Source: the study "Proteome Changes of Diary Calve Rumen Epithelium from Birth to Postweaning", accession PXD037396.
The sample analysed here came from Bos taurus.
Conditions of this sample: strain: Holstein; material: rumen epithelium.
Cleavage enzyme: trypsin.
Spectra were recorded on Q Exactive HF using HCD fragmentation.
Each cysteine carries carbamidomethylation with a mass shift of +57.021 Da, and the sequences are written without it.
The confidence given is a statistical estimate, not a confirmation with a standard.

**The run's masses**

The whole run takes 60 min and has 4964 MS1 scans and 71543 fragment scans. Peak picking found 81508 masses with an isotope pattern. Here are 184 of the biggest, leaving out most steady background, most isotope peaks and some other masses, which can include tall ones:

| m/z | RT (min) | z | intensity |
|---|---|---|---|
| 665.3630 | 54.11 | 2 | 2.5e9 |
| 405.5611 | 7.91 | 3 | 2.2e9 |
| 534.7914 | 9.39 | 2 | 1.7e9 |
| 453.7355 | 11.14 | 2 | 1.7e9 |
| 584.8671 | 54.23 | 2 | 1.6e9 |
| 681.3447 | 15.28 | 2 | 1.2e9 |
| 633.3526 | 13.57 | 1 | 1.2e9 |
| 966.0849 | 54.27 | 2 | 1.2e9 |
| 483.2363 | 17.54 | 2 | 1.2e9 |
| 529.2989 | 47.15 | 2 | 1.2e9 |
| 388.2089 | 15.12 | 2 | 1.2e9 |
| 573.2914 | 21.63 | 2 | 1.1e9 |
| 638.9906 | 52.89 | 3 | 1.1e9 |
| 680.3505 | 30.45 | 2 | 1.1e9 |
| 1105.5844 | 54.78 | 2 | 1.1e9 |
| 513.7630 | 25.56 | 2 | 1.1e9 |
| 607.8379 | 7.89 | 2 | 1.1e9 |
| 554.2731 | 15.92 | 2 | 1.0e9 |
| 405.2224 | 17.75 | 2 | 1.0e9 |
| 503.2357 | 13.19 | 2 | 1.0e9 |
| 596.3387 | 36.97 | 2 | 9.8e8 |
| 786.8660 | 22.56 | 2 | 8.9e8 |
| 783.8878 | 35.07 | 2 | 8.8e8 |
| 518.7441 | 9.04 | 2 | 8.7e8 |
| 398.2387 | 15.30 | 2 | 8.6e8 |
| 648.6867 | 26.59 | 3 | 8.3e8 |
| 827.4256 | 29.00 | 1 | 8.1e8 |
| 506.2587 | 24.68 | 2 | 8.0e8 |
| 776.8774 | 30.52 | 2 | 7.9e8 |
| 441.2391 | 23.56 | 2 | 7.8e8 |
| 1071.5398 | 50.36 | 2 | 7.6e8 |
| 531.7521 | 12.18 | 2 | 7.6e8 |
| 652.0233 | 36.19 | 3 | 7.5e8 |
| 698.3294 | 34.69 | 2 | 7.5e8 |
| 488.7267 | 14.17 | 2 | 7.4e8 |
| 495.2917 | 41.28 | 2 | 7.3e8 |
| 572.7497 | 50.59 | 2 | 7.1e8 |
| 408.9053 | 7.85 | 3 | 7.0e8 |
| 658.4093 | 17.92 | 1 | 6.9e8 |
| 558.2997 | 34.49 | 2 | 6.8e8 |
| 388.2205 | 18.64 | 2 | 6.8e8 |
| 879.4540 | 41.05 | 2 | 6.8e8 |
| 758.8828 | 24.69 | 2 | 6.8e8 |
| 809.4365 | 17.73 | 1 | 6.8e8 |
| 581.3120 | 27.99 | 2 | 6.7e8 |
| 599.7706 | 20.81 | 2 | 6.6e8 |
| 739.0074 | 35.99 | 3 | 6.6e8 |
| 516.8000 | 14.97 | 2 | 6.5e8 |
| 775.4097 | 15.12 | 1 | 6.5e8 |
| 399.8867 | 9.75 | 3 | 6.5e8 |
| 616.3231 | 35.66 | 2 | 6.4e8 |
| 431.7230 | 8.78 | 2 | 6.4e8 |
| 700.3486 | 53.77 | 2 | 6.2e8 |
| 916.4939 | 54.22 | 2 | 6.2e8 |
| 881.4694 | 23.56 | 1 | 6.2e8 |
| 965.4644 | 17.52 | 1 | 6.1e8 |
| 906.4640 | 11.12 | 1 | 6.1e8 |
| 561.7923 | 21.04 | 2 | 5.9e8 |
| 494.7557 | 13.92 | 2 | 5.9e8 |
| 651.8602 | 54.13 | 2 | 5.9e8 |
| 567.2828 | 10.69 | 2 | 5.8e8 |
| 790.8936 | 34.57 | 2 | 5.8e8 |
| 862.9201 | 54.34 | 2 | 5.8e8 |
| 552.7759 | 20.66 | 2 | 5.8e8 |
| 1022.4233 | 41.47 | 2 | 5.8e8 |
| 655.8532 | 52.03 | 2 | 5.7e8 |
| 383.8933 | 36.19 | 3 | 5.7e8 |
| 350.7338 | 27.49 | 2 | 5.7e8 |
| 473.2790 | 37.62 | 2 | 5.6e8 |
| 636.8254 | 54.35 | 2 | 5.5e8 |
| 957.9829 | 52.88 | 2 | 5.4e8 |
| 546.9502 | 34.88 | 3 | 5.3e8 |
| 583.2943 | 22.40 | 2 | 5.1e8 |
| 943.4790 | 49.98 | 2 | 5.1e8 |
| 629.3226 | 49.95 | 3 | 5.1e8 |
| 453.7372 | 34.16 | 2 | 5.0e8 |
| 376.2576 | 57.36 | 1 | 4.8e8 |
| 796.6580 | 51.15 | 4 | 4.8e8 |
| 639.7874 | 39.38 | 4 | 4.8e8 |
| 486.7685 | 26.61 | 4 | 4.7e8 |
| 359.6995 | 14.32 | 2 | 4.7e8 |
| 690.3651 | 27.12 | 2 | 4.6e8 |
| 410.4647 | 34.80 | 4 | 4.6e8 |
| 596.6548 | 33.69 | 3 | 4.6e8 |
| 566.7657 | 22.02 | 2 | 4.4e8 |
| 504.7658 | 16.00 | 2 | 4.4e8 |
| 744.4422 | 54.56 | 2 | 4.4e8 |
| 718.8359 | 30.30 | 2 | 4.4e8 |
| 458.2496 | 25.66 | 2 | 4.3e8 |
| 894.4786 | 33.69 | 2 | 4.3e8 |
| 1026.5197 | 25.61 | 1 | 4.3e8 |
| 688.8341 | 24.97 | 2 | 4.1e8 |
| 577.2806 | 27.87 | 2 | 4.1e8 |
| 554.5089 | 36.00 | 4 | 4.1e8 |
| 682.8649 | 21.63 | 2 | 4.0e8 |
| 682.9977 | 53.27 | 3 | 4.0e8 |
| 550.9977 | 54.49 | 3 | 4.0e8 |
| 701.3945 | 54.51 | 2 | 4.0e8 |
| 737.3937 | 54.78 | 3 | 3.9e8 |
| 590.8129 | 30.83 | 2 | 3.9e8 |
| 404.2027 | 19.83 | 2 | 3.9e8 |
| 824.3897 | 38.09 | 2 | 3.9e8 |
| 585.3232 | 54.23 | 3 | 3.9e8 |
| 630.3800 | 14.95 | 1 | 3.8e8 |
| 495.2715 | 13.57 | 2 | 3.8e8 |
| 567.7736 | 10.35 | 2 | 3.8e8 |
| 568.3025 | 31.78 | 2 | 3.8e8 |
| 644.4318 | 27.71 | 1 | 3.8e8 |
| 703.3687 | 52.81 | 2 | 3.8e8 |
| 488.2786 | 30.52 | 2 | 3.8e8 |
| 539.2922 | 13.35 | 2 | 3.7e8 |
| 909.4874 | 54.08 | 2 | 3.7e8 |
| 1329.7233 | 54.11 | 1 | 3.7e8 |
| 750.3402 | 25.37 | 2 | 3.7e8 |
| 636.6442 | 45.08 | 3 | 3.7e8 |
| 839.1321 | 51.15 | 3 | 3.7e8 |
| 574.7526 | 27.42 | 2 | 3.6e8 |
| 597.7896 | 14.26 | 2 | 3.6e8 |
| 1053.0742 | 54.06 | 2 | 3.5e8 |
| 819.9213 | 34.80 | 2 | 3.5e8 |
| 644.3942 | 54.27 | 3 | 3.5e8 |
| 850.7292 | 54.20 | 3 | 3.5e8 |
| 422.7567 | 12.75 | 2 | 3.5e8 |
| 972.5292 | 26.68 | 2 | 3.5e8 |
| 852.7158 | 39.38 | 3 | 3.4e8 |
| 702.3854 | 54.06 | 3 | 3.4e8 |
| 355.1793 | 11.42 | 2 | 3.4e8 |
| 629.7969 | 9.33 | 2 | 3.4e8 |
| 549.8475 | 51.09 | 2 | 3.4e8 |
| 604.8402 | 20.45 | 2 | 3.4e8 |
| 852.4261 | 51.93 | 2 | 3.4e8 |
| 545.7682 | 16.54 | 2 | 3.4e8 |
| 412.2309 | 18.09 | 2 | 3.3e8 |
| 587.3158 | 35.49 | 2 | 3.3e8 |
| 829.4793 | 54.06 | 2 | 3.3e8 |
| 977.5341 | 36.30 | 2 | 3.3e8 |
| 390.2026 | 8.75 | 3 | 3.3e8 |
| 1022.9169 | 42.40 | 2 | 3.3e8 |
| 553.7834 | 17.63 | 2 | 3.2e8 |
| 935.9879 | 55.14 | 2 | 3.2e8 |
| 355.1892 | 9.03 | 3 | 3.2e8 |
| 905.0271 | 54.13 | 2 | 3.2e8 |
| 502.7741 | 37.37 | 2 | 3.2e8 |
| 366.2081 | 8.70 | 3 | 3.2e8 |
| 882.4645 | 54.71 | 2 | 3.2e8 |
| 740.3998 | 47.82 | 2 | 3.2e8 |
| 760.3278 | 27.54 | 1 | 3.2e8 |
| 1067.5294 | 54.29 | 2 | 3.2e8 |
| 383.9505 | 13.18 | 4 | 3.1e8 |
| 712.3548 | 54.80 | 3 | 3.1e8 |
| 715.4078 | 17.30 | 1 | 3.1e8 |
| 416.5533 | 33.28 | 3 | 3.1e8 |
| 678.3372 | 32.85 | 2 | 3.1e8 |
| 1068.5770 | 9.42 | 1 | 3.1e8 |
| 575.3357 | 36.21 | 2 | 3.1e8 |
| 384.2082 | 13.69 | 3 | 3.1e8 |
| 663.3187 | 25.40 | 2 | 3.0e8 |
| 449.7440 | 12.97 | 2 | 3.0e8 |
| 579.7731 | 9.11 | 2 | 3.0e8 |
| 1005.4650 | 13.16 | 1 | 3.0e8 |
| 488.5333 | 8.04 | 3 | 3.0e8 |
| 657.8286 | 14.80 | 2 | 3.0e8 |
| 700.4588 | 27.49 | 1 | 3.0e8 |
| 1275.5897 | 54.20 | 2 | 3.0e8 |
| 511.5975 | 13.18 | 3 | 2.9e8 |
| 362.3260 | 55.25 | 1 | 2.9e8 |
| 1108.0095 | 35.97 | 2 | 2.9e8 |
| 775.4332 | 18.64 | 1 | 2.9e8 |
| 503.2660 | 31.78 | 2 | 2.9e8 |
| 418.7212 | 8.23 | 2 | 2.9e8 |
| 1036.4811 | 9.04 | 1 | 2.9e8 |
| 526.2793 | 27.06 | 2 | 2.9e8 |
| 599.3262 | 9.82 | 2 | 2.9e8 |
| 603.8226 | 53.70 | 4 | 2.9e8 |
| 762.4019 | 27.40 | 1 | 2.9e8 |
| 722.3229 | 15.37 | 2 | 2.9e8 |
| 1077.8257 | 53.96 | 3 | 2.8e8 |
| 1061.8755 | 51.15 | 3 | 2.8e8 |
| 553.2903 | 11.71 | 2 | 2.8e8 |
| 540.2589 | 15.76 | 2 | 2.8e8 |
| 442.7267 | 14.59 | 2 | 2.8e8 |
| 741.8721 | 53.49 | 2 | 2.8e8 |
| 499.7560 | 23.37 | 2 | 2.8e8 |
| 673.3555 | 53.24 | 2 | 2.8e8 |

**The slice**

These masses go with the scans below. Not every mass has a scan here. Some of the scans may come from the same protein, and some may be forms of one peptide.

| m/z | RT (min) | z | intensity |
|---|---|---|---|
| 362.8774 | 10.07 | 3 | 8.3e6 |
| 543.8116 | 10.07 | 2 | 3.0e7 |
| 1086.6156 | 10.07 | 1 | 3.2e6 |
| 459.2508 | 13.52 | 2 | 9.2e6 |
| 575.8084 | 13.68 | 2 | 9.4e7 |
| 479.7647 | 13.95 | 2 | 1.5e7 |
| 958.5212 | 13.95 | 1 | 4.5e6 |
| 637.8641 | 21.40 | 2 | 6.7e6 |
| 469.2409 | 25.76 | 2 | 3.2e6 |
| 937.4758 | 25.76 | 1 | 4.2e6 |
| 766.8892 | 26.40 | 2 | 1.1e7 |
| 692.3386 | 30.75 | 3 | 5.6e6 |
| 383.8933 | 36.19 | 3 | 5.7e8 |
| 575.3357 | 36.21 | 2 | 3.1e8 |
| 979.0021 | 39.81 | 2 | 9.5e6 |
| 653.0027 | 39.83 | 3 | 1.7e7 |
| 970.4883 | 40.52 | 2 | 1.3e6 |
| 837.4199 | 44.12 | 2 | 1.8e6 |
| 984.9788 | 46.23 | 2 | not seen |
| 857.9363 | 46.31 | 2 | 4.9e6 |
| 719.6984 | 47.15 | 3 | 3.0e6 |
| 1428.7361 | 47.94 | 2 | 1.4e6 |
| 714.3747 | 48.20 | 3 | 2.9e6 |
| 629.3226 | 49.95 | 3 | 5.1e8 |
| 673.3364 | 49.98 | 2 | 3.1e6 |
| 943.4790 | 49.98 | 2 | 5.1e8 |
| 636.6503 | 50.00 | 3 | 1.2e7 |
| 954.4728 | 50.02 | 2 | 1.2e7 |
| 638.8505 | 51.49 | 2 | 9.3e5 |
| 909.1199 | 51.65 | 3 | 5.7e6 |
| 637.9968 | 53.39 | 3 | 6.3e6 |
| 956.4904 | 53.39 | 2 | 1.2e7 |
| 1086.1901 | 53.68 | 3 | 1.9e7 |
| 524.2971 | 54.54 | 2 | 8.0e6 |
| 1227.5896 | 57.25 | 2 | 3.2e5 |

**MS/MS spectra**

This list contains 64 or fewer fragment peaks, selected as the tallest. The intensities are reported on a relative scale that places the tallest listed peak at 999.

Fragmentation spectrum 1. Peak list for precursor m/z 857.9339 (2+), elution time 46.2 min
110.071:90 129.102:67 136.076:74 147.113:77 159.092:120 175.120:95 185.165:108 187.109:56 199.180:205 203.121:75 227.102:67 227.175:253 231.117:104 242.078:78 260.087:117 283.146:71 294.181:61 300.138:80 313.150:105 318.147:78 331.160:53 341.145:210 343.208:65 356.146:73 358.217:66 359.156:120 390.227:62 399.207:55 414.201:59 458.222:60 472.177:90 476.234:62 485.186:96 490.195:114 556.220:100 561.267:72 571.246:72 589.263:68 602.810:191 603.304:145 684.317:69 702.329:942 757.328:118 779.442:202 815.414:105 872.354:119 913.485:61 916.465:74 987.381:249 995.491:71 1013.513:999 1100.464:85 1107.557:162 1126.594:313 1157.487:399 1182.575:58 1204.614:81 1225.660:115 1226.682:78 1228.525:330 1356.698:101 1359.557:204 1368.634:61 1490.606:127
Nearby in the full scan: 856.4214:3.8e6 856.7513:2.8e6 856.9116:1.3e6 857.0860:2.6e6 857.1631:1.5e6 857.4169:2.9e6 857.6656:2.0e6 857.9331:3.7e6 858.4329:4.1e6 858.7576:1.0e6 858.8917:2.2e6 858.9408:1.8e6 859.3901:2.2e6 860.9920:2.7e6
Ranking:
1. GDSVMVLPTIPEEEAK [99%]
Fragment assignments:
  129.102 y1-H2O
  147.113 y1
  187.109 internal SV
  203.121 internal VM-CO
  227.102 internal PE
  231.117 internal VM
  242.078 b3-H2O
  260.087 b3
  300.138 internal SVM-H2O
  318.147 internal SVM
  331.160 a4
  341.145 b4-H2O
  356.146 internal PEE
  359.156 b4
  458.222 y4-H2O
  476.234 y4
  485.186 internal PEEE
  490.195 b5
  556.220 internal PEEEA
  561.267 a6
  589.263 b6
  684.317 y6-H2O
  702.329 y6
  815.414 y7
  916.465 y8
  1013.513 y9
  1126.594 y10
  1225.660 y11
  1356.698 y12

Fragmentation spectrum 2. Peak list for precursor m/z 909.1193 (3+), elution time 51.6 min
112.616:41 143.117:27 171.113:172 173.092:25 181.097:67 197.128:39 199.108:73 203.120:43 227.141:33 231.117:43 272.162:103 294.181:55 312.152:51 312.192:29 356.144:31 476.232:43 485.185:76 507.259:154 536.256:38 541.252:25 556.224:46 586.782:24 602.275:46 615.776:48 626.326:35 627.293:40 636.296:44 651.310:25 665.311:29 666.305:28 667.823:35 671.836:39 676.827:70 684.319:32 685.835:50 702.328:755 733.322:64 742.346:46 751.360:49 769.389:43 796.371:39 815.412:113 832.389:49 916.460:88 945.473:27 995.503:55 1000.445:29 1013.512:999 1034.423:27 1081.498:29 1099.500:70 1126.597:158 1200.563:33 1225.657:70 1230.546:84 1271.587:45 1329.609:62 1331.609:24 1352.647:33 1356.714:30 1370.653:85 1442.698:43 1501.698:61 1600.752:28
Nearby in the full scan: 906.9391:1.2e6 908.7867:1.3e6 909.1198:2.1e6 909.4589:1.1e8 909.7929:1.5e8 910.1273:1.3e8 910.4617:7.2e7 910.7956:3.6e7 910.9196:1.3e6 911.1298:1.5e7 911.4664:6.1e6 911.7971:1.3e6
Relative to scan 1, the neutral mass is about 1010.48 Da heavier. Shared peaks include scan 1's y4, y6, y7, y8, y9, y10, y11 and y12.
Ranking:
1. VATPVDWKNGDSVMVLPTIPEEEAK [90%]
Fragment assignments:
  143.117 a2
  171.113 b2
  173.092 internal AT
  181.097 internal TP-H2O
  197.128 internal PV
  199.108 internal TP
  203.120 internal VM-CO
  231.117 internal VM
  272.162 b3
  294.181 internal LPT-H2O
  312.152 internal PVD
  312.192 internal LPT
  356.144 internal PEE
  476.232 y4
  485.185 internal PEEE
  507.259 y9++
  556.224 internal PEEEA
  626.326 internal PVDWK
  627.293 b12-NH3++
  676.827 b13-NH3++
  684.319 y6-H2O
  702.328 y6
  742.346 b14-NH3++
  769.389 b7
  815.412 y7
  916.460 y8
  995.503 y9-H2O
  1013.512 y9
  1126.597 y10
  1225.657 y11
  1352.647 b13-NH3
  1356.714 y12

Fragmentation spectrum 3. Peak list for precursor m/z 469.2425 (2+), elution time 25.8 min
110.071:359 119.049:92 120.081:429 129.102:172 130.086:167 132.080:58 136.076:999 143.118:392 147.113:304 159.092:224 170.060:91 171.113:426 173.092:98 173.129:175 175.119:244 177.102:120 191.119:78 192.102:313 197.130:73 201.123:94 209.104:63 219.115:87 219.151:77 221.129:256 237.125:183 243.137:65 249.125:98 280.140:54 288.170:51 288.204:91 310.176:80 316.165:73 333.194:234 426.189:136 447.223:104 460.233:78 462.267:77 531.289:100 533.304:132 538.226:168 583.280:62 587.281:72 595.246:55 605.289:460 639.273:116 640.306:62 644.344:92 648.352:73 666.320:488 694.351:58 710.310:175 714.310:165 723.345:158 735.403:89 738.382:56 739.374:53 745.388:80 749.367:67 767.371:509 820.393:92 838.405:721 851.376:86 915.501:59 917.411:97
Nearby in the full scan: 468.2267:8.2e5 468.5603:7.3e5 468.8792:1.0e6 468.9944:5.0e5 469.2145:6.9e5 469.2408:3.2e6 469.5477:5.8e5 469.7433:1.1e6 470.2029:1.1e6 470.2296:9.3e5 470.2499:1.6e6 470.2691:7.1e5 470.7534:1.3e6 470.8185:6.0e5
Ranking:
1. VATPVDWK plus a sodium ion in place of a proton (+21.982 Da), site not determined [90%]
Fragment assignments:
  129.102 y1-H2O
  130.086 y1-NH3
  143.118 a2
  147.113 y1
  159.092 imm(W)
  171.113 b2
  316.165 y2-NH3
  333.194 y2
  460.233 p-H2O++
  587.281 b6-H2O
  605.289 b6
  666.320 y5
  749.367 y6-H2O
  767.371 y6
  820.393 y7-H2O
  838.405 y7

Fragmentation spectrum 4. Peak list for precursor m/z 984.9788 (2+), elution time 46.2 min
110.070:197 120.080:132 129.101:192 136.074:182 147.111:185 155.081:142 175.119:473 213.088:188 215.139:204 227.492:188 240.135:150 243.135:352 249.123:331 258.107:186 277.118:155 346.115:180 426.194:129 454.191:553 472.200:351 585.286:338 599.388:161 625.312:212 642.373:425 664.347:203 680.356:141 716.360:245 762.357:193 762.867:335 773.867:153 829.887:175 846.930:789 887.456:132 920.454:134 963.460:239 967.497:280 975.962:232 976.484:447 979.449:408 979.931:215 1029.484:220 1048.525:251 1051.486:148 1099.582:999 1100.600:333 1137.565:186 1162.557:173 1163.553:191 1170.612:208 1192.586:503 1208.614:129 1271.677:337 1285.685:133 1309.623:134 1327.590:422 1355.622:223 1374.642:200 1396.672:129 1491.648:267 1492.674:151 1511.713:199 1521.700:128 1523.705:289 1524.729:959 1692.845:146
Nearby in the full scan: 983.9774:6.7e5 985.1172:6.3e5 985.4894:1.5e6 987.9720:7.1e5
Ranking: unknown

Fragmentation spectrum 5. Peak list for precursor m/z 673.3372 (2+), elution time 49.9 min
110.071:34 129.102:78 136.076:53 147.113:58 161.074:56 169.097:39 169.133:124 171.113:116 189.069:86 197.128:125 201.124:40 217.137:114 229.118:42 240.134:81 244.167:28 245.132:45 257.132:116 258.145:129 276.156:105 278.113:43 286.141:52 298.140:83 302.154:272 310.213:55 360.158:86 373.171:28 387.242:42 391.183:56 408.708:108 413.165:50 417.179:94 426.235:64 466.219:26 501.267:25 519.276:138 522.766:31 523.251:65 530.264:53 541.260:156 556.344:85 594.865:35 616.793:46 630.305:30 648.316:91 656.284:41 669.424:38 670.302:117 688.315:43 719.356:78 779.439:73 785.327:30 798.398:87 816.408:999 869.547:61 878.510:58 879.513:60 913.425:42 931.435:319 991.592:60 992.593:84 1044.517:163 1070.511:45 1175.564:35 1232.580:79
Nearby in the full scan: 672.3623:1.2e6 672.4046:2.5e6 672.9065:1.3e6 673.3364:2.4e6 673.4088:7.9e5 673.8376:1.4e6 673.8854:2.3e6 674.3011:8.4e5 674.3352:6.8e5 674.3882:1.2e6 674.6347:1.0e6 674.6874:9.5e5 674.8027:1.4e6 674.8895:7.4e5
Ranking:
1. LGMLDPAEKDEK [99%]
Fragment assignments:
  129.102 y1-H2O
  147.113 y1
  161.074 internal GM-CO
  169.097 internal PA
  171.113 b2
  189.069 internal GM
  201.124 internal LD-CO
  217.137 internal ML-CO
  229.118 internal LD
  245.132 internal ML
  258.145 y2-H2O
  276.156 y2
  298.140 internal PAE
  302.154 b3
  360.158 internal MLD
  373.171 y3-H2O
  391.183 y3
  408.708 y7++
  413.165 internal DPAE
  417.179 internal GMLD
  426.235 internal PAEK
  466.219 y8++
  501.267 y4-H2O
  519.276 y4
  522.766 y9++
  530.264 b5
  541.260 internal PAEKD
  616.793 y11++
  630.305 y5-H2O
  648.316 y5
  670.302 internal PAEKDE
  719.356 y6
  798.398 y7-H2O
  816.408 y7
  913.425 y8-H2O
  931.435 y8
  1044.517 y9
  1070.511 b10
  1175.564 y10
  1232.580 y11

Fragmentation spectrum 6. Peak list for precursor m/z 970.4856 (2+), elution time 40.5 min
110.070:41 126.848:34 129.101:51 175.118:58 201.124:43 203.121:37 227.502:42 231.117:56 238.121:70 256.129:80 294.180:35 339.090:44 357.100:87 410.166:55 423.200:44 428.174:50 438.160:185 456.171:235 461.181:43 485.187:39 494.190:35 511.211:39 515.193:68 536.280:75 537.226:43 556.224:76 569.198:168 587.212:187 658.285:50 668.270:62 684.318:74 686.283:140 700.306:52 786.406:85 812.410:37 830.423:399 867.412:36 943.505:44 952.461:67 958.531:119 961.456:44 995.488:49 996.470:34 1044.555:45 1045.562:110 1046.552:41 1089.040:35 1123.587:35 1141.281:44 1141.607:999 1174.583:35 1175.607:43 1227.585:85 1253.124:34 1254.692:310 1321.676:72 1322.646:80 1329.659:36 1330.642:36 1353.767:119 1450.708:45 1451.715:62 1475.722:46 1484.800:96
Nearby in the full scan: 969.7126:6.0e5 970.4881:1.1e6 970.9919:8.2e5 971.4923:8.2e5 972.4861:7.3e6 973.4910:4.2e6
Ranking:
1. N[-17.0265]GDSVMVLPTIPEEEAKK [35%]
Fragment assignments:
  129.101 y1-H2O
  203.121 internal VM-CO
  231.117 internal VM
  339.090 b4-H2O
  357.100 b4
  428.174 a5
  438.160 b5-H2O
  456.171 b5
  485.187 internal PEEE
  556.224 internal PEEEA
  569.198 b6-H2O
  587.212 b6
  658.285 a7
  668.270 b7-H2O
  684.318 internal PEEEAK
  686.283 b7
  812.410 y7-H2O
  830.423 y7
  943.505 y8
  1044.555 y9
  1123.587 y10-H2O
  1141.607 y10
  1254.692 y11
  1353.767 y12
  1484.800 y13

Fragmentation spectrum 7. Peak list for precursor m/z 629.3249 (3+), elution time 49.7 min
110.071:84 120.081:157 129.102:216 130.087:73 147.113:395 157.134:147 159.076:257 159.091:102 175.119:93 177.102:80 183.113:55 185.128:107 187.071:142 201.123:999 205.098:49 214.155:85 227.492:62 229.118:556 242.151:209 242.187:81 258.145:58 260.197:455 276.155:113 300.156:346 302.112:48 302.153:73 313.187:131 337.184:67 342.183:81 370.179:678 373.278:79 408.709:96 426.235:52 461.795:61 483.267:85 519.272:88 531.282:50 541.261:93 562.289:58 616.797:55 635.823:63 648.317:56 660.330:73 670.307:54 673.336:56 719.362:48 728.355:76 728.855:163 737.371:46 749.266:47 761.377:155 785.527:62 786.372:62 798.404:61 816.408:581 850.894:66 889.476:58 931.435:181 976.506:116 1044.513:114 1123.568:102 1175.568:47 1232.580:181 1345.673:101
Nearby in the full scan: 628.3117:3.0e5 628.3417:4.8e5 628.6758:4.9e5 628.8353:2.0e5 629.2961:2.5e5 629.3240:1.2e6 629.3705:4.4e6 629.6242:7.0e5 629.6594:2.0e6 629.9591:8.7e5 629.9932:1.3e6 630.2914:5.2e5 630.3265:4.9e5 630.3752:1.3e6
Against scan 5, the neutral mass is about 540.29 Da heavier. Shared peaks include that scan's y6, y7, y7++, y8, y9, y10, y11 and y11++.
Ranking:
1. DLAIQLGMLDPAEKDEK [99%]
Fragment assignments:
  129.102 y1-H2O
  130.087 y1-NH3
  147.113 y1
  157.134 internal LA-CO
  185.128 internal LA
  201.123 a2
  214.155 internal IQ-CO
  229.118 b2
  242.151 internal IQ
  258.145 y2-H2O
  276.155 y2
  300.156 b3
  302.153 internal LGM
  313.187 internal AIQ
  408.709 y7++
  426.235 internal PAEK
  519.272 y4
  541.261 internal PAEKD
  616.797 y11++
  648.317 y5
  670.307 internal PAEKDE
  673.336 y12++
  719.362 y6
  728.355 y13-H2O++
  728.855 y13-NH3++
  737.371 y13++
  798.404 y7-H2O
  816.408 y7
  931.435 y8
  1044.513 y9
  1175.568 y10
  1232.580 y11
  1345.673 y12
Another precursor seems to contribute: DAEDWFFSKTEELNR (3+, m/z 629.63): y1 175.119, b2 187.071, y5 660.330, y6 761.377, y7 889.476, y8 976.506, y9 1123.568

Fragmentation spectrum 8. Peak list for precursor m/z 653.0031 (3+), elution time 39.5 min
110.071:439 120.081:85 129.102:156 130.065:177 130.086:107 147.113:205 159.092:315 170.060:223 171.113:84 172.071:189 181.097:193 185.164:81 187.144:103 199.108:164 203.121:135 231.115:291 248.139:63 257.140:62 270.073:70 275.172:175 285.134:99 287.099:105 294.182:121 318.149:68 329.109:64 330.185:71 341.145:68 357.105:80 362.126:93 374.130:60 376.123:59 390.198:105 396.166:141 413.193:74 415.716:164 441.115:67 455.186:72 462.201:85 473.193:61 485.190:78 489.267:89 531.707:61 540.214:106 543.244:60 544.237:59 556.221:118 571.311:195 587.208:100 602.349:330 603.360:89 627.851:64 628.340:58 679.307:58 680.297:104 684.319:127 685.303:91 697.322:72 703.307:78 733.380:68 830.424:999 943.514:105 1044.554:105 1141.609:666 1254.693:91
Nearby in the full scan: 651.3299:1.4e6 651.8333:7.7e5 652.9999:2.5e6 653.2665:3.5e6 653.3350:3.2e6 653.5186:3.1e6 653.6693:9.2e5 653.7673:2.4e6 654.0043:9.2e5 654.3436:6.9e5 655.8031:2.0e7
Ranking:
1. NGDSVMVLPTIPEEEAKK [99%]
Fragment assignments:
  129.102 y1-H2O
  130.086 y1-NH3
  147.113 y1
  171.113 internal PT-CO
  172.071 b2
  181.097 internal PT-H2O
  199.108 internal PT
  203.121 internal VM-CO
  231.115 internal VM
  270.073 b3-NH3
  287.099 b3
  318.149 internal SVM
  330.185 internal VMV
  357.105 b4-NH3
  374.130 b4
  415.716 y7++
  455.186 b5-H2O
  485.190 internal PEEE
  556.221 internal PEEEA
  571.311 y10++
  587.208 b6-NH3
  627.851 y11++
  684.319 internal PEEEAK
  685.303 b7-H2O
  703.307 b7
  830.424 y7
  943.514 y8
  1044.554 y9
  1141.609 y10
  1254.693 y11

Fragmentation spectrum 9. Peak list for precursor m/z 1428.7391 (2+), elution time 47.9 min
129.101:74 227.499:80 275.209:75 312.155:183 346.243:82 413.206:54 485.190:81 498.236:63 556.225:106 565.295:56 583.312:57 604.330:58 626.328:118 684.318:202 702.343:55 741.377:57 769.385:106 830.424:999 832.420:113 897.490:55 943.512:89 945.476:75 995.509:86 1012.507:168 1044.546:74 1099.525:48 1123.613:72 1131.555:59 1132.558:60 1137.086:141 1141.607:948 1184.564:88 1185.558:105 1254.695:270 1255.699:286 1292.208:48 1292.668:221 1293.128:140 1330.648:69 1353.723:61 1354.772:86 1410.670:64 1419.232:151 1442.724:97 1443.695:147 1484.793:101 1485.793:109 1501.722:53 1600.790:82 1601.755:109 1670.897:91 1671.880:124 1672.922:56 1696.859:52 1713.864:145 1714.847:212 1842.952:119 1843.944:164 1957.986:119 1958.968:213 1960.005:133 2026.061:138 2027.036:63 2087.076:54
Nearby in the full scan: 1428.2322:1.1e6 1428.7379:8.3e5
Ranking:
1. VATPVDWKN[+0.9840]GDSVMVLPTIPEEEAKK at M+2 [90%]
Fragment assignments:
  129.101 y1-H2O
  275.209 y2
  312.155 internal PVD
  346.243 y3
  413.206 internal TPVD
  485.190 internal PEEE
  498.236 internal PVDW
  556.225 internal PEEEA
  565.295 b6-H2O
  583.312 b6
  604.330 y5
  626.328 internal PVDWK
  684.318 internal PEEEAK
  769.385 b7
  830.424 y7
  897.490 b8
  943.512 y8
  1012.507 b9
  1044.546 y9
  1123.613 y10-H2O
  1141.607 y10
  1184.564 b11
  1185.558 y21-NH3++
  1254.695 y11
  1255.699 y11 13C
  1419.232 p-NH3++
  1484.793 y13
  1485.793 y13 13C
  1501.722 b14
  1600.790 b15
  1670.897 y15
  1696.859 b16-NH3
  1713.864 b16
  1842.952 y17
  1843.944 y17 13C
  1957.986 y18

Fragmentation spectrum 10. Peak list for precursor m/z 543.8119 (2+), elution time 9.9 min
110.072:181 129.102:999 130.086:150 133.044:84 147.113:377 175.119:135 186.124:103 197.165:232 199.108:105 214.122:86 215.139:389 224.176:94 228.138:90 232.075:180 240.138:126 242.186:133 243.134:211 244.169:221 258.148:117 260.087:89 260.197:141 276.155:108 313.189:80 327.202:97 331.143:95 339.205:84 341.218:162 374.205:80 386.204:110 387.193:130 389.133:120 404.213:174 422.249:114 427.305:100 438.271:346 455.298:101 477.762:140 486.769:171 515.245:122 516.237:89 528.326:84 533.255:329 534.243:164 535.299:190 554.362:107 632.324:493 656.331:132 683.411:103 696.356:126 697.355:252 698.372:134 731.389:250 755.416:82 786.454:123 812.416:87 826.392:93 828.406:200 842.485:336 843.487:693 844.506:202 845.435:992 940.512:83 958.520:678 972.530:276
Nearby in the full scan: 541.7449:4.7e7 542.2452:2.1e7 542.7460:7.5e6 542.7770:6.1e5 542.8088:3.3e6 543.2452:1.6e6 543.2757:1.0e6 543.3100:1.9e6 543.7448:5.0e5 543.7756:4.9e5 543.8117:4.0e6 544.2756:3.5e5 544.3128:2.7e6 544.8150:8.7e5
Ranking:
1. KLNVVEQEK [99%]
Fragment assignments:
  129.102 y1-H2O
  130.086 y1-NH3
  147.113 y1
  224.176 b2-H2O
  242.186 b2
  258.148 y2-H2O
  276.155 y2
  313.189 internal NVV
  327.202 internal LNV
  339.205 b3-NH3
  386.204 y3-H2O
  404.213 y3
  427.305 a4
  438.271 b4-NH3
  455.298 b4
  515.245 y4-H2O
  516.237 y4-NH3
  533.255 y4
  535.299 p-NH3++
  554.362 b5
  632.324 y5
  683.411 b6
  731.389 y6
  828.406 y7-NH3
  845.435 y7
  940.512 b8
  958.520 y8

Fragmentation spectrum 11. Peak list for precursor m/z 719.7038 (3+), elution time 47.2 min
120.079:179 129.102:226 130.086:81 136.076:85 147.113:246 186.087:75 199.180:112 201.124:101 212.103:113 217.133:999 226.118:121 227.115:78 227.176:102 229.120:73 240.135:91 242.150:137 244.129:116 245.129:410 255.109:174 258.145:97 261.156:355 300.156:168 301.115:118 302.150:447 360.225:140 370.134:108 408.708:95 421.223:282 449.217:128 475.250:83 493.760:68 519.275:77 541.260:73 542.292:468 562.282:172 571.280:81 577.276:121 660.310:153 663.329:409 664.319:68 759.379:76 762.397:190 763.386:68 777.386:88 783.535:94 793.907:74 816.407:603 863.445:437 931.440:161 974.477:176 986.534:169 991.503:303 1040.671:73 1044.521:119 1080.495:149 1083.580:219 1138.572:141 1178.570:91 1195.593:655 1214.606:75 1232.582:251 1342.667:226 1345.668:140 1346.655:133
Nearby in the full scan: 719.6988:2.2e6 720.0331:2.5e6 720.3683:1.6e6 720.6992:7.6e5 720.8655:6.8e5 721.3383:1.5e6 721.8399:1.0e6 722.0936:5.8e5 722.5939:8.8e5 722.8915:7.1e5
Against scan 7, the neutral mass is about 271.14 Da heavier. The peaks in common include scan 7's y1, y4, y7, y7++, y8, y9, y11 and y12. Moved by the same mass: that scan's b3 to 571.280 (b5 here).
Ranking:
1. NR[+0.9840]DLAIQLGMLDPAEKDEK [85%]
2. N[+0.9840]RDLAIQLGMLDPAEKDEK [5%]
These differ only in where the modification sits.
Fragment assignments, taking the likeliest candidate:
  129.102 y1-H2O
  130.086 y1-NH3
  147.113 y1
  255.109 b2-NH3
  258.145 y2-H2O
  370.134 b3-NH3
  408.708 y7++
  519.275 y4
  571.280 b5
  793.907 y14++
  816.407 y7
  931.440 y8
  1044.521 y9
  1232.582 y11
  1345.668 y12

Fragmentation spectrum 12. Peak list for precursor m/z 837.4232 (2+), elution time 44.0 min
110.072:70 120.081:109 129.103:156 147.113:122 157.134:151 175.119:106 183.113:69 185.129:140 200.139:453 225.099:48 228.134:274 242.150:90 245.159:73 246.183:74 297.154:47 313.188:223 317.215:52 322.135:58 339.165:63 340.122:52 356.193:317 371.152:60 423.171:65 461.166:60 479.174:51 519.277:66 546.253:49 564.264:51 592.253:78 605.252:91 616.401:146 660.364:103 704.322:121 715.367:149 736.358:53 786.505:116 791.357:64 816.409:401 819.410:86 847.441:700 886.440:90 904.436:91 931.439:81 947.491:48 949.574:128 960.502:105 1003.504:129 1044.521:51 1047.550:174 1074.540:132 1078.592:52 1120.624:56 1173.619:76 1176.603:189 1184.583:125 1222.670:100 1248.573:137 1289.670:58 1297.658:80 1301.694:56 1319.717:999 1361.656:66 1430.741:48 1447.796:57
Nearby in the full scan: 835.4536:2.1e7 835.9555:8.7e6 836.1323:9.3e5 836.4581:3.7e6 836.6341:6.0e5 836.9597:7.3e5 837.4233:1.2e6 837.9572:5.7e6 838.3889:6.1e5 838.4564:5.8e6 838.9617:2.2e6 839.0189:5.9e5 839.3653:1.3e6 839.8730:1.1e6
Against scan 7, the neutral mass is about 212.12 Da lighter. Shared peaks include scan 7's y1, y4, y7, y8 and y9.
Ranking:
1. AIQLGM[+15.9949]LDPAEKDEK [99%]
Fragment assignments:
  129.103 y1-H2O
  147.113 y1
  157.134 a2
  185.129 b2
  313.188 b3
  519.277 y4
  736.358 y13-H2O++
  816.409 y7
  931.439 y8
  1044.521 y9
  1184.583 y11-CH4SO
  1248.573 y11
  1297.658 y12-CH4SO
  1361.656 y12

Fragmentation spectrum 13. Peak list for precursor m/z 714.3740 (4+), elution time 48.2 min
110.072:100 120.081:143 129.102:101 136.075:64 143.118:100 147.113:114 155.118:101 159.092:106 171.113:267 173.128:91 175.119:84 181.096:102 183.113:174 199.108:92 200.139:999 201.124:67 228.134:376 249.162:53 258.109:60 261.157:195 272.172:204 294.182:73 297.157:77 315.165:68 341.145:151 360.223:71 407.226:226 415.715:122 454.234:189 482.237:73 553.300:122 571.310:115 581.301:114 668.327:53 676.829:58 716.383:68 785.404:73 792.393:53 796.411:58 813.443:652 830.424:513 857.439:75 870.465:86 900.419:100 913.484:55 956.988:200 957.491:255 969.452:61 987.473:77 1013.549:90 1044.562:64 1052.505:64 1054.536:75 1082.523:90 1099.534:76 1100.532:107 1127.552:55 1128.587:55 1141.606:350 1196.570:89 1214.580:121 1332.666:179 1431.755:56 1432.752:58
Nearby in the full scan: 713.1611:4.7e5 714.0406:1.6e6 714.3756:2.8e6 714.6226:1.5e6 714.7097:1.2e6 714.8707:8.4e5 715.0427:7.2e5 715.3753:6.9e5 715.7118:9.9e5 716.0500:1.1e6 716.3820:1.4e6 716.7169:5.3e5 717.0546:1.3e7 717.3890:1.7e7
Ranking:
1. VATPVDWKNGDSVMVLPTIPEEEAKK at M+1 [40%]
2. VATPVDWKN[+0.9840]GDSVMVLPTIPEEEAKK [15%]
The 1 Da shift has two readings: isotope or deamidation.
Fragment assignments, taking the likeliest candidate:
  129.102 y1-H2O
  143.118 a2
  147.113 y1
  159.092 imm(W)
  171.113 b2
  415.715 y7++
  571.310 y10++
  676.829 b13-NH3++
  830.424 y7
  1044.562 y9
  1141.606 y10

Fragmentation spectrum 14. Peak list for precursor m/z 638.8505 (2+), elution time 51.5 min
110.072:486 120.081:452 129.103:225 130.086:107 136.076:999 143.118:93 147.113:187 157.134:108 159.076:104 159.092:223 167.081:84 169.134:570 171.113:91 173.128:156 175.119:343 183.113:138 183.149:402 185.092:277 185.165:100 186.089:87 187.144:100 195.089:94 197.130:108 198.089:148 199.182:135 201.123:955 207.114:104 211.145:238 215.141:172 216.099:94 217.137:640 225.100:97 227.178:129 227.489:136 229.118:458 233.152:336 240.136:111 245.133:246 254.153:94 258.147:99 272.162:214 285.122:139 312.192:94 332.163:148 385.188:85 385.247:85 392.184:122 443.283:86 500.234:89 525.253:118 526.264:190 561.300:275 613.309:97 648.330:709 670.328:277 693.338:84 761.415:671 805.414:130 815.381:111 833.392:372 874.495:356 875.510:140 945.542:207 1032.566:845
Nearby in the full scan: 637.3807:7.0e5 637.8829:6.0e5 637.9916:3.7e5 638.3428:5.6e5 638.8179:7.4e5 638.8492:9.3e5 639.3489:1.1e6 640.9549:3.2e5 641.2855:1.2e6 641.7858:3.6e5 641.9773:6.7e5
Ranking:
1. LMSALLSGLTDR [99%]
Fragment assignments:
  175.119 y1
  217.137 a2
  240.136 internal LSG-H2O
  245.133 b2
  258.147 internal LSG
  272.162 internal SAL
  332.163 b3
  385.188 b4-H2O
  385.247 internal SALL
  561.300 y5
  648.330 y6
  761.415 y7
  874.495 y8
  945.542 y9
  1032.566 y10

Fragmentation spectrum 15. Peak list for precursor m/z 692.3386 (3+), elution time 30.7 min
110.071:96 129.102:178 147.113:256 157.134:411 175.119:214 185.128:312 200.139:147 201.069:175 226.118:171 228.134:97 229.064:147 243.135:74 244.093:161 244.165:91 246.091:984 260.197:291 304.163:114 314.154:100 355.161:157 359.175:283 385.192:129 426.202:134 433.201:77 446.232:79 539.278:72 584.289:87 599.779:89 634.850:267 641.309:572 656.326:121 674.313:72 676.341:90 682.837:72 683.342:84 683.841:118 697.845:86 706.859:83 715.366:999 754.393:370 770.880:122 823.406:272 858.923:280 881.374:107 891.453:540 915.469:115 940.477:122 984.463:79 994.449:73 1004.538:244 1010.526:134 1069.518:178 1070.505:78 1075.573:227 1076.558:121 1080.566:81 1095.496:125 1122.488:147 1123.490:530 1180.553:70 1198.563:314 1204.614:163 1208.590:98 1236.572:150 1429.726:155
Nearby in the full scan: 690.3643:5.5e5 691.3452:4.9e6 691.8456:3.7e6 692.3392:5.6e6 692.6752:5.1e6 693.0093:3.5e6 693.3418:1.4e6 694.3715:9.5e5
Ranking:
1. MNLASEPQEALHIGSAHNR [99%]
Fragment assignments:
  110.071 imm(H)
  157.134 internal LA-CO
  175.119 y1
  185.128 internal LA
  200.139 internal NL-CO
  226.118 internal PQ
  228.134 internal NL
  229.064 b2-NH3
  246.091 b2
  355.161 internal EPQ
  359.175 b3
  446.232 y8++
  539.278 internal PQEAL
  584.289 y5
  641.309 y6
  676.341 internal PQEALH
  706.859 y13-NH3++
  715.366 y13++
  754.393 y7
  770.880 y14-H2O++
  823.406 y15++
  858.923 y16++
  891.453 y8
  915.469 y17++
  1004.538 y9
  1075.573 y10
  1204.614 y11
  1429.726 y13

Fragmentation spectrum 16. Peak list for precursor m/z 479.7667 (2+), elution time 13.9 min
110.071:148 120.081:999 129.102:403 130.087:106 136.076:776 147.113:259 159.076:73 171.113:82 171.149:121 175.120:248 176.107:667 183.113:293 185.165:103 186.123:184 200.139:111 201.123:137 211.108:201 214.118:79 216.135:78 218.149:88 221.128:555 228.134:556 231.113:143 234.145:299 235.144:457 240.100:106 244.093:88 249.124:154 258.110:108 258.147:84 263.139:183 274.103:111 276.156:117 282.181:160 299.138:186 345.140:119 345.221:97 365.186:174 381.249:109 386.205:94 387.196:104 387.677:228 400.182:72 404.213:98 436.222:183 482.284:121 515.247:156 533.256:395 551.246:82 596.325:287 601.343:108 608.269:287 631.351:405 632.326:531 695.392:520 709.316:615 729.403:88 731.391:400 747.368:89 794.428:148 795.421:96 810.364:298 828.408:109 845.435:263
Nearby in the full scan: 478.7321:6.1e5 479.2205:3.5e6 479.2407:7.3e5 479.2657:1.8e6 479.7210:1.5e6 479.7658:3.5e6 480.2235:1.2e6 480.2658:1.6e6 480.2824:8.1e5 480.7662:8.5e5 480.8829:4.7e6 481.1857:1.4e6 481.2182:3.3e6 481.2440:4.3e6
Compared with scan 10, this peptide measures about 128.09 Da lighter. Recurring here: scan 10's y1, y2, y3, y4, y5, y6 and y7.
Ranking:
1. LNVVEQEK [99%]
Fragment assignments:
  129.102 y1-H2O
  130.087 y1-NH3
  147.113 y1
  200.139 a2
  211.108 b2-NH3
  228.134 b2
  258.147 y2-H2O
  276.156 y2
  386.205 y3-H2O
  404.213 y3
  515.247 y4-H2O
  533.256 y4
  632.326 y5
  731.391 y6
  828.408 y7-NH3
  845.435 y7

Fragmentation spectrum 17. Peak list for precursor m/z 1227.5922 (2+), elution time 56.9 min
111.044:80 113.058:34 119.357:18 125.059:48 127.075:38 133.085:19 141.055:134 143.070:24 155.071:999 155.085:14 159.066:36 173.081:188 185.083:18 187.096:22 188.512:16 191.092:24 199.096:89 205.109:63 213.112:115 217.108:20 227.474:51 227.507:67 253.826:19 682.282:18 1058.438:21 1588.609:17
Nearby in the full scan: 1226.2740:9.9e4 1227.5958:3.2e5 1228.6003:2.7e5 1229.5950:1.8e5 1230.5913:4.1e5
Ranking: unassigned

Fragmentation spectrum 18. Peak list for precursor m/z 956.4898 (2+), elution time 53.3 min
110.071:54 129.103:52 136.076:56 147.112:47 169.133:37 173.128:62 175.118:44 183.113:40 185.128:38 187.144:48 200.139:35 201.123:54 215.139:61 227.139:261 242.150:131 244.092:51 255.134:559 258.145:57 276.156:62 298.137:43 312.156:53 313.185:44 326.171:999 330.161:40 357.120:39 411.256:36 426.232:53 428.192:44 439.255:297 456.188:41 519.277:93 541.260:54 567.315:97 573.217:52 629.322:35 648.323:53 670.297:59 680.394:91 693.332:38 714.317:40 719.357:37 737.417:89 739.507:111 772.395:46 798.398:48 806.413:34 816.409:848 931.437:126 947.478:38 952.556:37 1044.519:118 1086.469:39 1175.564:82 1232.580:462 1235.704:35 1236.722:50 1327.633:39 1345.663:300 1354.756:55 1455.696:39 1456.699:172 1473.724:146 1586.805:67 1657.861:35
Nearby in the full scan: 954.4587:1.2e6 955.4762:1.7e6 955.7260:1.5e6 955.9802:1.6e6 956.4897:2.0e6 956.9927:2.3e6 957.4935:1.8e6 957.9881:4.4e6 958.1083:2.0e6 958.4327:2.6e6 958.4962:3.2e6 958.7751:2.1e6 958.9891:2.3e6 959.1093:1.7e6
Compared with scan 7, the neutral mass is about 26.01 Da heavier. The peaks in common include scan 7's y5, y6, y7, y8, y9, y10, y11 and y12. Shifted by that mass: that scan's b2 to 255.134, b3 to 326.171.
Ranking:
1. [+26.0157]-DLAIQLGMLDPAEKDEK [90%]
Fragment assignments:
  129.103 y1-H2O
  147.112 y1
  185.128 internal LA
  227.139 a2
  242.150 internal IQ
  255.134 b2
  258.145 y2-H2O
  276.156 y2
  298.137 internal PAE
  313.185 internal AIQ
  326.171 b3
  426.232 internal PAEK
  439.255 b4
  519.277 y4
  541.260 internal PAEKD
  567.315 b5
  648.323 y5
  680.394 b6
  719.357 y6
  737.417 b7
  798.398 y7-H2O
  816.409 y7
  931.437 y8
  947.478 p-H2O++
  1044.519 y9
  1175.564 y10
  1232.580 y11
  1345.663 y12
  1455.696 y13-H2O
  1456.699 y13-NH3
  1473.724 y13
  1586.805 y14
  1657.861 y15

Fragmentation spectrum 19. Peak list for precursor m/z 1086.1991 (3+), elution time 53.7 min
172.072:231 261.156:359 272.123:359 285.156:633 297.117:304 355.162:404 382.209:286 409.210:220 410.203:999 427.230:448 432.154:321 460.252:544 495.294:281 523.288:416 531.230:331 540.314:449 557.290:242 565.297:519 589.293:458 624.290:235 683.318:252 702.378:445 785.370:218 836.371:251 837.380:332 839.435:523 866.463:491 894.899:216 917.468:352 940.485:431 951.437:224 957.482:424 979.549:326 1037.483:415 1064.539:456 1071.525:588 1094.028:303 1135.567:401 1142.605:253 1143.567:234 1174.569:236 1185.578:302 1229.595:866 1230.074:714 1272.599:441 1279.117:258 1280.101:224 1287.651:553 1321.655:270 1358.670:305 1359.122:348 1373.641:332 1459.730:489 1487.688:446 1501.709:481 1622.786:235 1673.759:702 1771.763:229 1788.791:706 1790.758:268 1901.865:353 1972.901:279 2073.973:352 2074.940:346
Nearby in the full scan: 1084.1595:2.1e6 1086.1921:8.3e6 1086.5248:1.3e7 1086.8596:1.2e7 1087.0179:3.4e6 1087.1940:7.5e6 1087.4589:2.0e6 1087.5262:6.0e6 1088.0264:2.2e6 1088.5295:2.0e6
Ranking:
1. AAIGNLCVGDVITAIDGENTSNMTHLEAQNK [90%]
Fragment assignments:
  172.072 internal GN
  261.156 y2
  272.123 internal VGD
  285.156 internal IGN
  410.203 b5-NH3
  427.230 b5
  432.154 internal CVGD
  460.252 y4
  523.288 b6-NH3
  540.314 b6
  589.293 y5
  683.318 b7-NH3
  702.378 y6
  837.380 y15++
  839.435 y7
  894.899 y16++
  940.485 y8
  951.437 y17++
  1037.483 y19++
  1071.525 y9
  1094.028 y20++
  1143.567 y21++
  1185.578 y10
  1229.595 y23++
  1272.599 y11
  1279.117 y24++
  1359.122 y25++
  1373.641 y12
  1487.688 y13
  1673.759 y15
  1771.763 y16-NH3
  1788.791 y16
  1901.865 y17
  1972.901 y18
  2073.973 y19
Another precursor seems to contribute: FADDTYTESYISTIGVDFK (2+, m/z 1086.51): y3 409.210, y5 565.297, y8 866.463, y9 979.549, y10 1142.605, y13 1459.730, y14 1622.786

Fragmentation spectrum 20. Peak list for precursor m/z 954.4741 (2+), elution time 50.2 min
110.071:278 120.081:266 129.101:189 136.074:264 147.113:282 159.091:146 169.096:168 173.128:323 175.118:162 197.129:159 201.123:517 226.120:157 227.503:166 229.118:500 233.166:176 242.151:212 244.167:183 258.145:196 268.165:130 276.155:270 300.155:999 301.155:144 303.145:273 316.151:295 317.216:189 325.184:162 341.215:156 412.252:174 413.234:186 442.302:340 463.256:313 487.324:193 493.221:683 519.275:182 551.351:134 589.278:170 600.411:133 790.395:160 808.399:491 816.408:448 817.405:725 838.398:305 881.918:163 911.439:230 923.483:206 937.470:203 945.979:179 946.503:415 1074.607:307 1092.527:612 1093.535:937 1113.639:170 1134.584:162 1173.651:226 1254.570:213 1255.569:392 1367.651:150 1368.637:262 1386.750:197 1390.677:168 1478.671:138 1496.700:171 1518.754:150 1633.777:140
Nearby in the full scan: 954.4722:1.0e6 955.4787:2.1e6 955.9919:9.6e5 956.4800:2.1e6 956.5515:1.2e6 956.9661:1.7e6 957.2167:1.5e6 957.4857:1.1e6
Against scan 7, the neutral mass is about 21.98 Da heavier. The peaks in common include scan 7's b2, b3, y1, y2 and y4. Shifted by that mass: that scan's y7 to 838.398, y11 to 1254.570, y12 to 1367.651.
Ranking:
1. DLAIQLGMLDPAEKDEK with a sodium ion in place of a proton (+21.982 Da); the site is not settled [90%]
Fragment assignments:
  129.101 y1-H2O
  147.113 y1
  201.123 a2
  229.118 b2
  258.145 y2-H2O
  276.155 y2
  300.155 b3
  413.234 b4
  519.275 y4
  808.399 b15-NH3++
  838.398 y7
  1254.570 y11
  1367.651 y12
  1478.671 y13-NH3

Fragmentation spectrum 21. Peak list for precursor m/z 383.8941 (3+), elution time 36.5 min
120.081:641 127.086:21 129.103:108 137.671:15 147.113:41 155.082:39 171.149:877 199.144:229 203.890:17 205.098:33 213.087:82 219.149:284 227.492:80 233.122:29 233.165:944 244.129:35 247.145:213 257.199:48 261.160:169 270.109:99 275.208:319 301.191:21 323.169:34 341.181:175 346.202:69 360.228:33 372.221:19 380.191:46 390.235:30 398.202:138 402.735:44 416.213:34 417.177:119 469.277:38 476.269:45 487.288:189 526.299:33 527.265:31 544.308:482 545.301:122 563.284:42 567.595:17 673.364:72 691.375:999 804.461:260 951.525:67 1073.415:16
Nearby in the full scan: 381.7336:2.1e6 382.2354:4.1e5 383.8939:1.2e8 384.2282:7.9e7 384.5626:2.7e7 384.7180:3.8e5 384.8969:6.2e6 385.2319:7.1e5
Ranking:
1. VVFIFGPDKK [99%]
Fragment assignments:
  120.081 imm(F)
  127.086 internal GP-CO
  129.103 y1-H2O
  147.113 y1
  155.082 internal GP
  171.149 a2
  199.144 b2
  205.098 internal FG
  213.087 internal PD
  219.149 internal VF-CO
  233.165 internal FI-CO
  244.129 internal DK
  247.145 internal VF
  257.199 y2-H2O
  261.160 internal FI
  270.109 internal GPD
  275.208 y2
  341.181 internal PDK
  360.228 internal VFI
  372.221 y3-H2O
  390.235 y3
  398.202 internal GPDK
  402.735 y7++
  417.177 internal FGPD
  469.277 y4-H2O
  476.269 y8++
  487.288 y4
  526.299 y5-H2O
  544.308 y5
  673.364 y6-H2O
  691.375 y6
  804.461 y7
  951.525 y8

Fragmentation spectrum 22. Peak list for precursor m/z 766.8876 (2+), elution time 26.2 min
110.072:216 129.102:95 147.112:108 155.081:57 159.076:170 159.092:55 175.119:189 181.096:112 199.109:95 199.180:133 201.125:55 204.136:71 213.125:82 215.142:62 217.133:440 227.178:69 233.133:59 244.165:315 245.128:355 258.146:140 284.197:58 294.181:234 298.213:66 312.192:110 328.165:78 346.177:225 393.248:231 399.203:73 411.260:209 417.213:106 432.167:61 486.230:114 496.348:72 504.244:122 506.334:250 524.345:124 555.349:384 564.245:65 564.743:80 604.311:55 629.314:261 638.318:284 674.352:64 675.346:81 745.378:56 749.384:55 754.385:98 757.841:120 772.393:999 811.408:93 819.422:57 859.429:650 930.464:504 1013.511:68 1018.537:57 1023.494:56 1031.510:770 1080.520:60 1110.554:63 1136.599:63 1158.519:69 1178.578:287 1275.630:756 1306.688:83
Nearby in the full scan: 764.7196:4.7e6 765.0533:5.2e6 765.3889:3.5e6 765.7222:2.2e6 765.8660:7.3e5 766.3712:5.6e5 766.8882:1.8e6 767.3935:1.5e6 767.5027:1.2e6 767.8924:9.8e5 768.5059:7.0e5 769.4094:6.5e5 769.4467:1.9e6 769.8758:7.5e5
Ranking:
1. SAVPFTASPASSSAPR [99%]
Fragment assignments:
  159.076 b2
  175.119 y1
  217.133 internal PF-CO
  245.128 internal PF
  258.146 b3
  328.165 internal PFT-H2O
  346.177 internal PFT
  417.213 internal PFTA
  504.244 internal PFTAS
  604.311 y6
  629.314 y13-H2O++
  638.318 y13++
  674.352 b7
  675.346 y7
  754.385 y8-H2O
  772.393 y8
  859.429 y9
  930.464 y10
  1013.511 y11-H2O
  1031.510 y11
  1178.578 y12
  1275.630 y13

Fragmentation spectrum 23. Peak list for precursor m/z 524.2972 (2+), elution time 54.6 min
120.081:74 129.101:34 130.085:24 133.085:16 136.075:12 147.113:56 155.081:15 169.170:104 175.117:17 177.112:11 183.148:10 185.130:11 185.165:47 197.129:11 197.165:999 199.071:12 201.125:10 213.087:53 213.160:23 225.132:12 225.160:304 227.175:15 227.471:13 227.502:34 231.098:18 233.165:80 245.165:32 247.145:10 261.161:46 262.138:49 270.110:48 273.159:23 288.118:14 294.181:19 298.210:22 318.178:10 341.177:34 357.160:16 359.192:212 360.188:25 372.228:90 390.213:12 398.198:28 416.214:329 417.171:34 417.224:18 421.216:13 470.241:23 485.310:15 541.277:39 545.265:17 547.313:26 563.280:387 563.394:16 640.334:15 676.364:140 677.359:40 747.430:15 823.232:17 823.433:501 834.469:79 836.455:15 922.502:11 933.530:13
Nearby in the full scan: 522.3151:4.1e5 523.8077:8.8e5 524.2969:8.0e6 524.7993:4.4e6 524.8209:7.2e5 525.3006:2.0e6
Ranking:
1. [+26.0157]-VVFIFGPDK [85%]
Fragment assignments:
  120.081 imm(F)
  129.101 y1-H2O
  130.085 y1-NH3
  147.113 y1
  155.081 internal GP
  197.165 a2
  213.087 internal PD
  225.160 b2
  233.165 internal FI-CO
  247.145 internal VF
  261.161 internal FI
  262.138 y2
  270.110 internal GPD
  318.178 internal IFG
  359.192 y3
  372.228 b3
  398.198 y4-H2O
  416.214 y4
  485.310 b4
  545.265 y5-H2O
  563.280 y5
  676.364 y6
  823.433 y7
  922.502 y8

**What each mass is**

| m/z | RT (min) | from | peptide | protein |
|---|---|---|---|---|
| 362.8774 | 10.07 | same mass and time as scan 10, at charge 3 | KLNVVEQEK | ENO1 |
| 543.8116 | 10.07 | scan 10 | KLNVVEQEK | ENO1 |
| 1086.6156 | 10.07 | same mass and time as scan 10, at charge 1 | KLNVVEQEK | ENO1 |
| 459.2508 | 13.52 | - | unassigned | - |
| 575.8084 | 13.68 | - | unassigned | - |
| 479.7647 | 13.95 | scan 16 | LNVVEQEK | ENO1 |
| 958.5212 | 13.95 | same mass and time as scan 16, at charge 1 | LNVVEQEK | ENO1 |
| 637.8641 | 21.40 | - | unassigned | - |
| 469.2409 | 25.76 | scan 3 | VATPVDWK, carrying a sodium ion in place of a proton (+21.982 Da) at an undetermined site | PRDX6 |
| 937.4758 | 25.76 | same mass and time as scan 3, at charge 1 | VATPVDWK with a sodium ion in place of a proton (+21.982 Da); the site is not settled | PRDX6 |
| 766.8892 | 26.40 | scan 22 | SAVPFTASPASSSAPR | a variant or close relative of PDLIM1 |
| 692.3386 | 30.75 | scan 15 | MNLASEPQEALHIGSAHNR | PDLIM1 |
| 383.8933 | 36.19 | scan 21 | VVFIFGPDKK | PRDX6 |
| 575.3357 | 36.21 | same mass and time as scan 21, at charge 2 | VVFIFGPDKK | PRDX6 |
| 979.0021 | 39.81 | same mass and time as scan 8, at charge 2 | NGDSVMVLPTIPEEEAKK | PRDX6 |
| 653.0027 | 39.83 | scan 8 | NGDSVMVLPTIPEEEAKK | PRDX6 |
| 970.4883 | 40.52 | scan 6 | N[-17.0265]GDSVMVLPTIPEEEAKK (only a guess) | PRDX6, if the peptide is right |
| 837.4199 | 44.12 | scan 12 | AIQLGM[+15.9949]LDPAEKDEK | PRDX6 |
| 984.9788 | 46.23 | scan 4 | unassigned | - |
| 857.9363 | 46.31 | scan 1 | GDSVMVLPTIPEEEAK | PRDX6 |
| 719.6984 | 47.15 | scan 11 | NR[+0.9840]DLAIQLGMLDPAEKDEK (site uncertain) | PRDX6 |
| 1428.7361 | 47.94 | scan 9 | VATPVDWKN[+0.9840]GDSVMVLPTIPEEEAKK at M+2 | PRDX6 |
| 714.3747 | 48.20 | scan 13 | VATPVDWKNGDSVMVLPTIPEEEAKK at M+1 (only a guess) | PRDX6, if the peptide is right |
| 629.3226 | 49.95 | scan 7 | DLAIQLGMLDPAEKDEK | PRDX6 |
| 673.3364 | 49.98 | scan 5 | LGMLDPAEKDEK | PRDX6 |
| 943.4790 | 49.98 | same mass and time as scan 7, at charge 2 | DLAIQLGMLDPAEKDEK | PRDX6 |
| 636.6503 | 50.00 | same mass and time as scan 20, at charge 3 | DLAIQLGMLDPAEKDEK and a sodium ion in place of a proton (+21.982 Da), position not fixed by the fragments | PRDX6 |
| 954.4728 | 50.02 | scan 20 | DLAIQLGMLDPAEKDEK and a sodium ion in place of a proton (+21.982 Da), position not fixed by the fragments | PRDX6 |
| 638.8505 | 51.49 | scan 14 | LMSALLSGLTDR | ECPAS |
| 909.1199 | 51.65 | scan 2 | VATPVDWKNGDSVMVLPTIPEEEAK | PRDX6 |
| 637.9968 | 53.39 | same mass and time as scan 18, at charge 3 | [+26.0157]-DLAIQLGMLDPAEKDEK | PRDX6 |
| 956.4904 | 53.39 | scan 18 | [+26.0157]-DLAIQLGMLDPAEKDEK | PRDX6 |
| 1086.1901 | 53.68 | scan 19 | AAIGNLCVGDVITAIDGENTSNMTHLEAQNK | PDLIM1 |
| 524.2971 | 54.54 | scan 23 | [+26.0157]-VVFIFGPDK | PRDX6 |
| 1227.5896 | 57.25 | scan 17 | unassigned | - |

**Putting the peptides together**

- Scans 1, 2, 3, 5, 7, 8, 9, 11, 12, 18, 20, 21 and 23: 11 peptides of Peroxiredoxin-6 (PRDX6, O77834). These scans cover residues 107-125, 133-142 and 175-200 of its 224 residues. Scans 6 and 13 may belong here too.
- Scans 10 and 16: 2 peptides of Alpha-enolase (ENO1, Q9XSJ4). These scans cover residues 81-89 of its 434 residues.
- Scans 15, 19 and 22: 3 peptides of PDZ and LIM domain protein 1 (PDLIM1, Q5E9E1) or of its close relatives.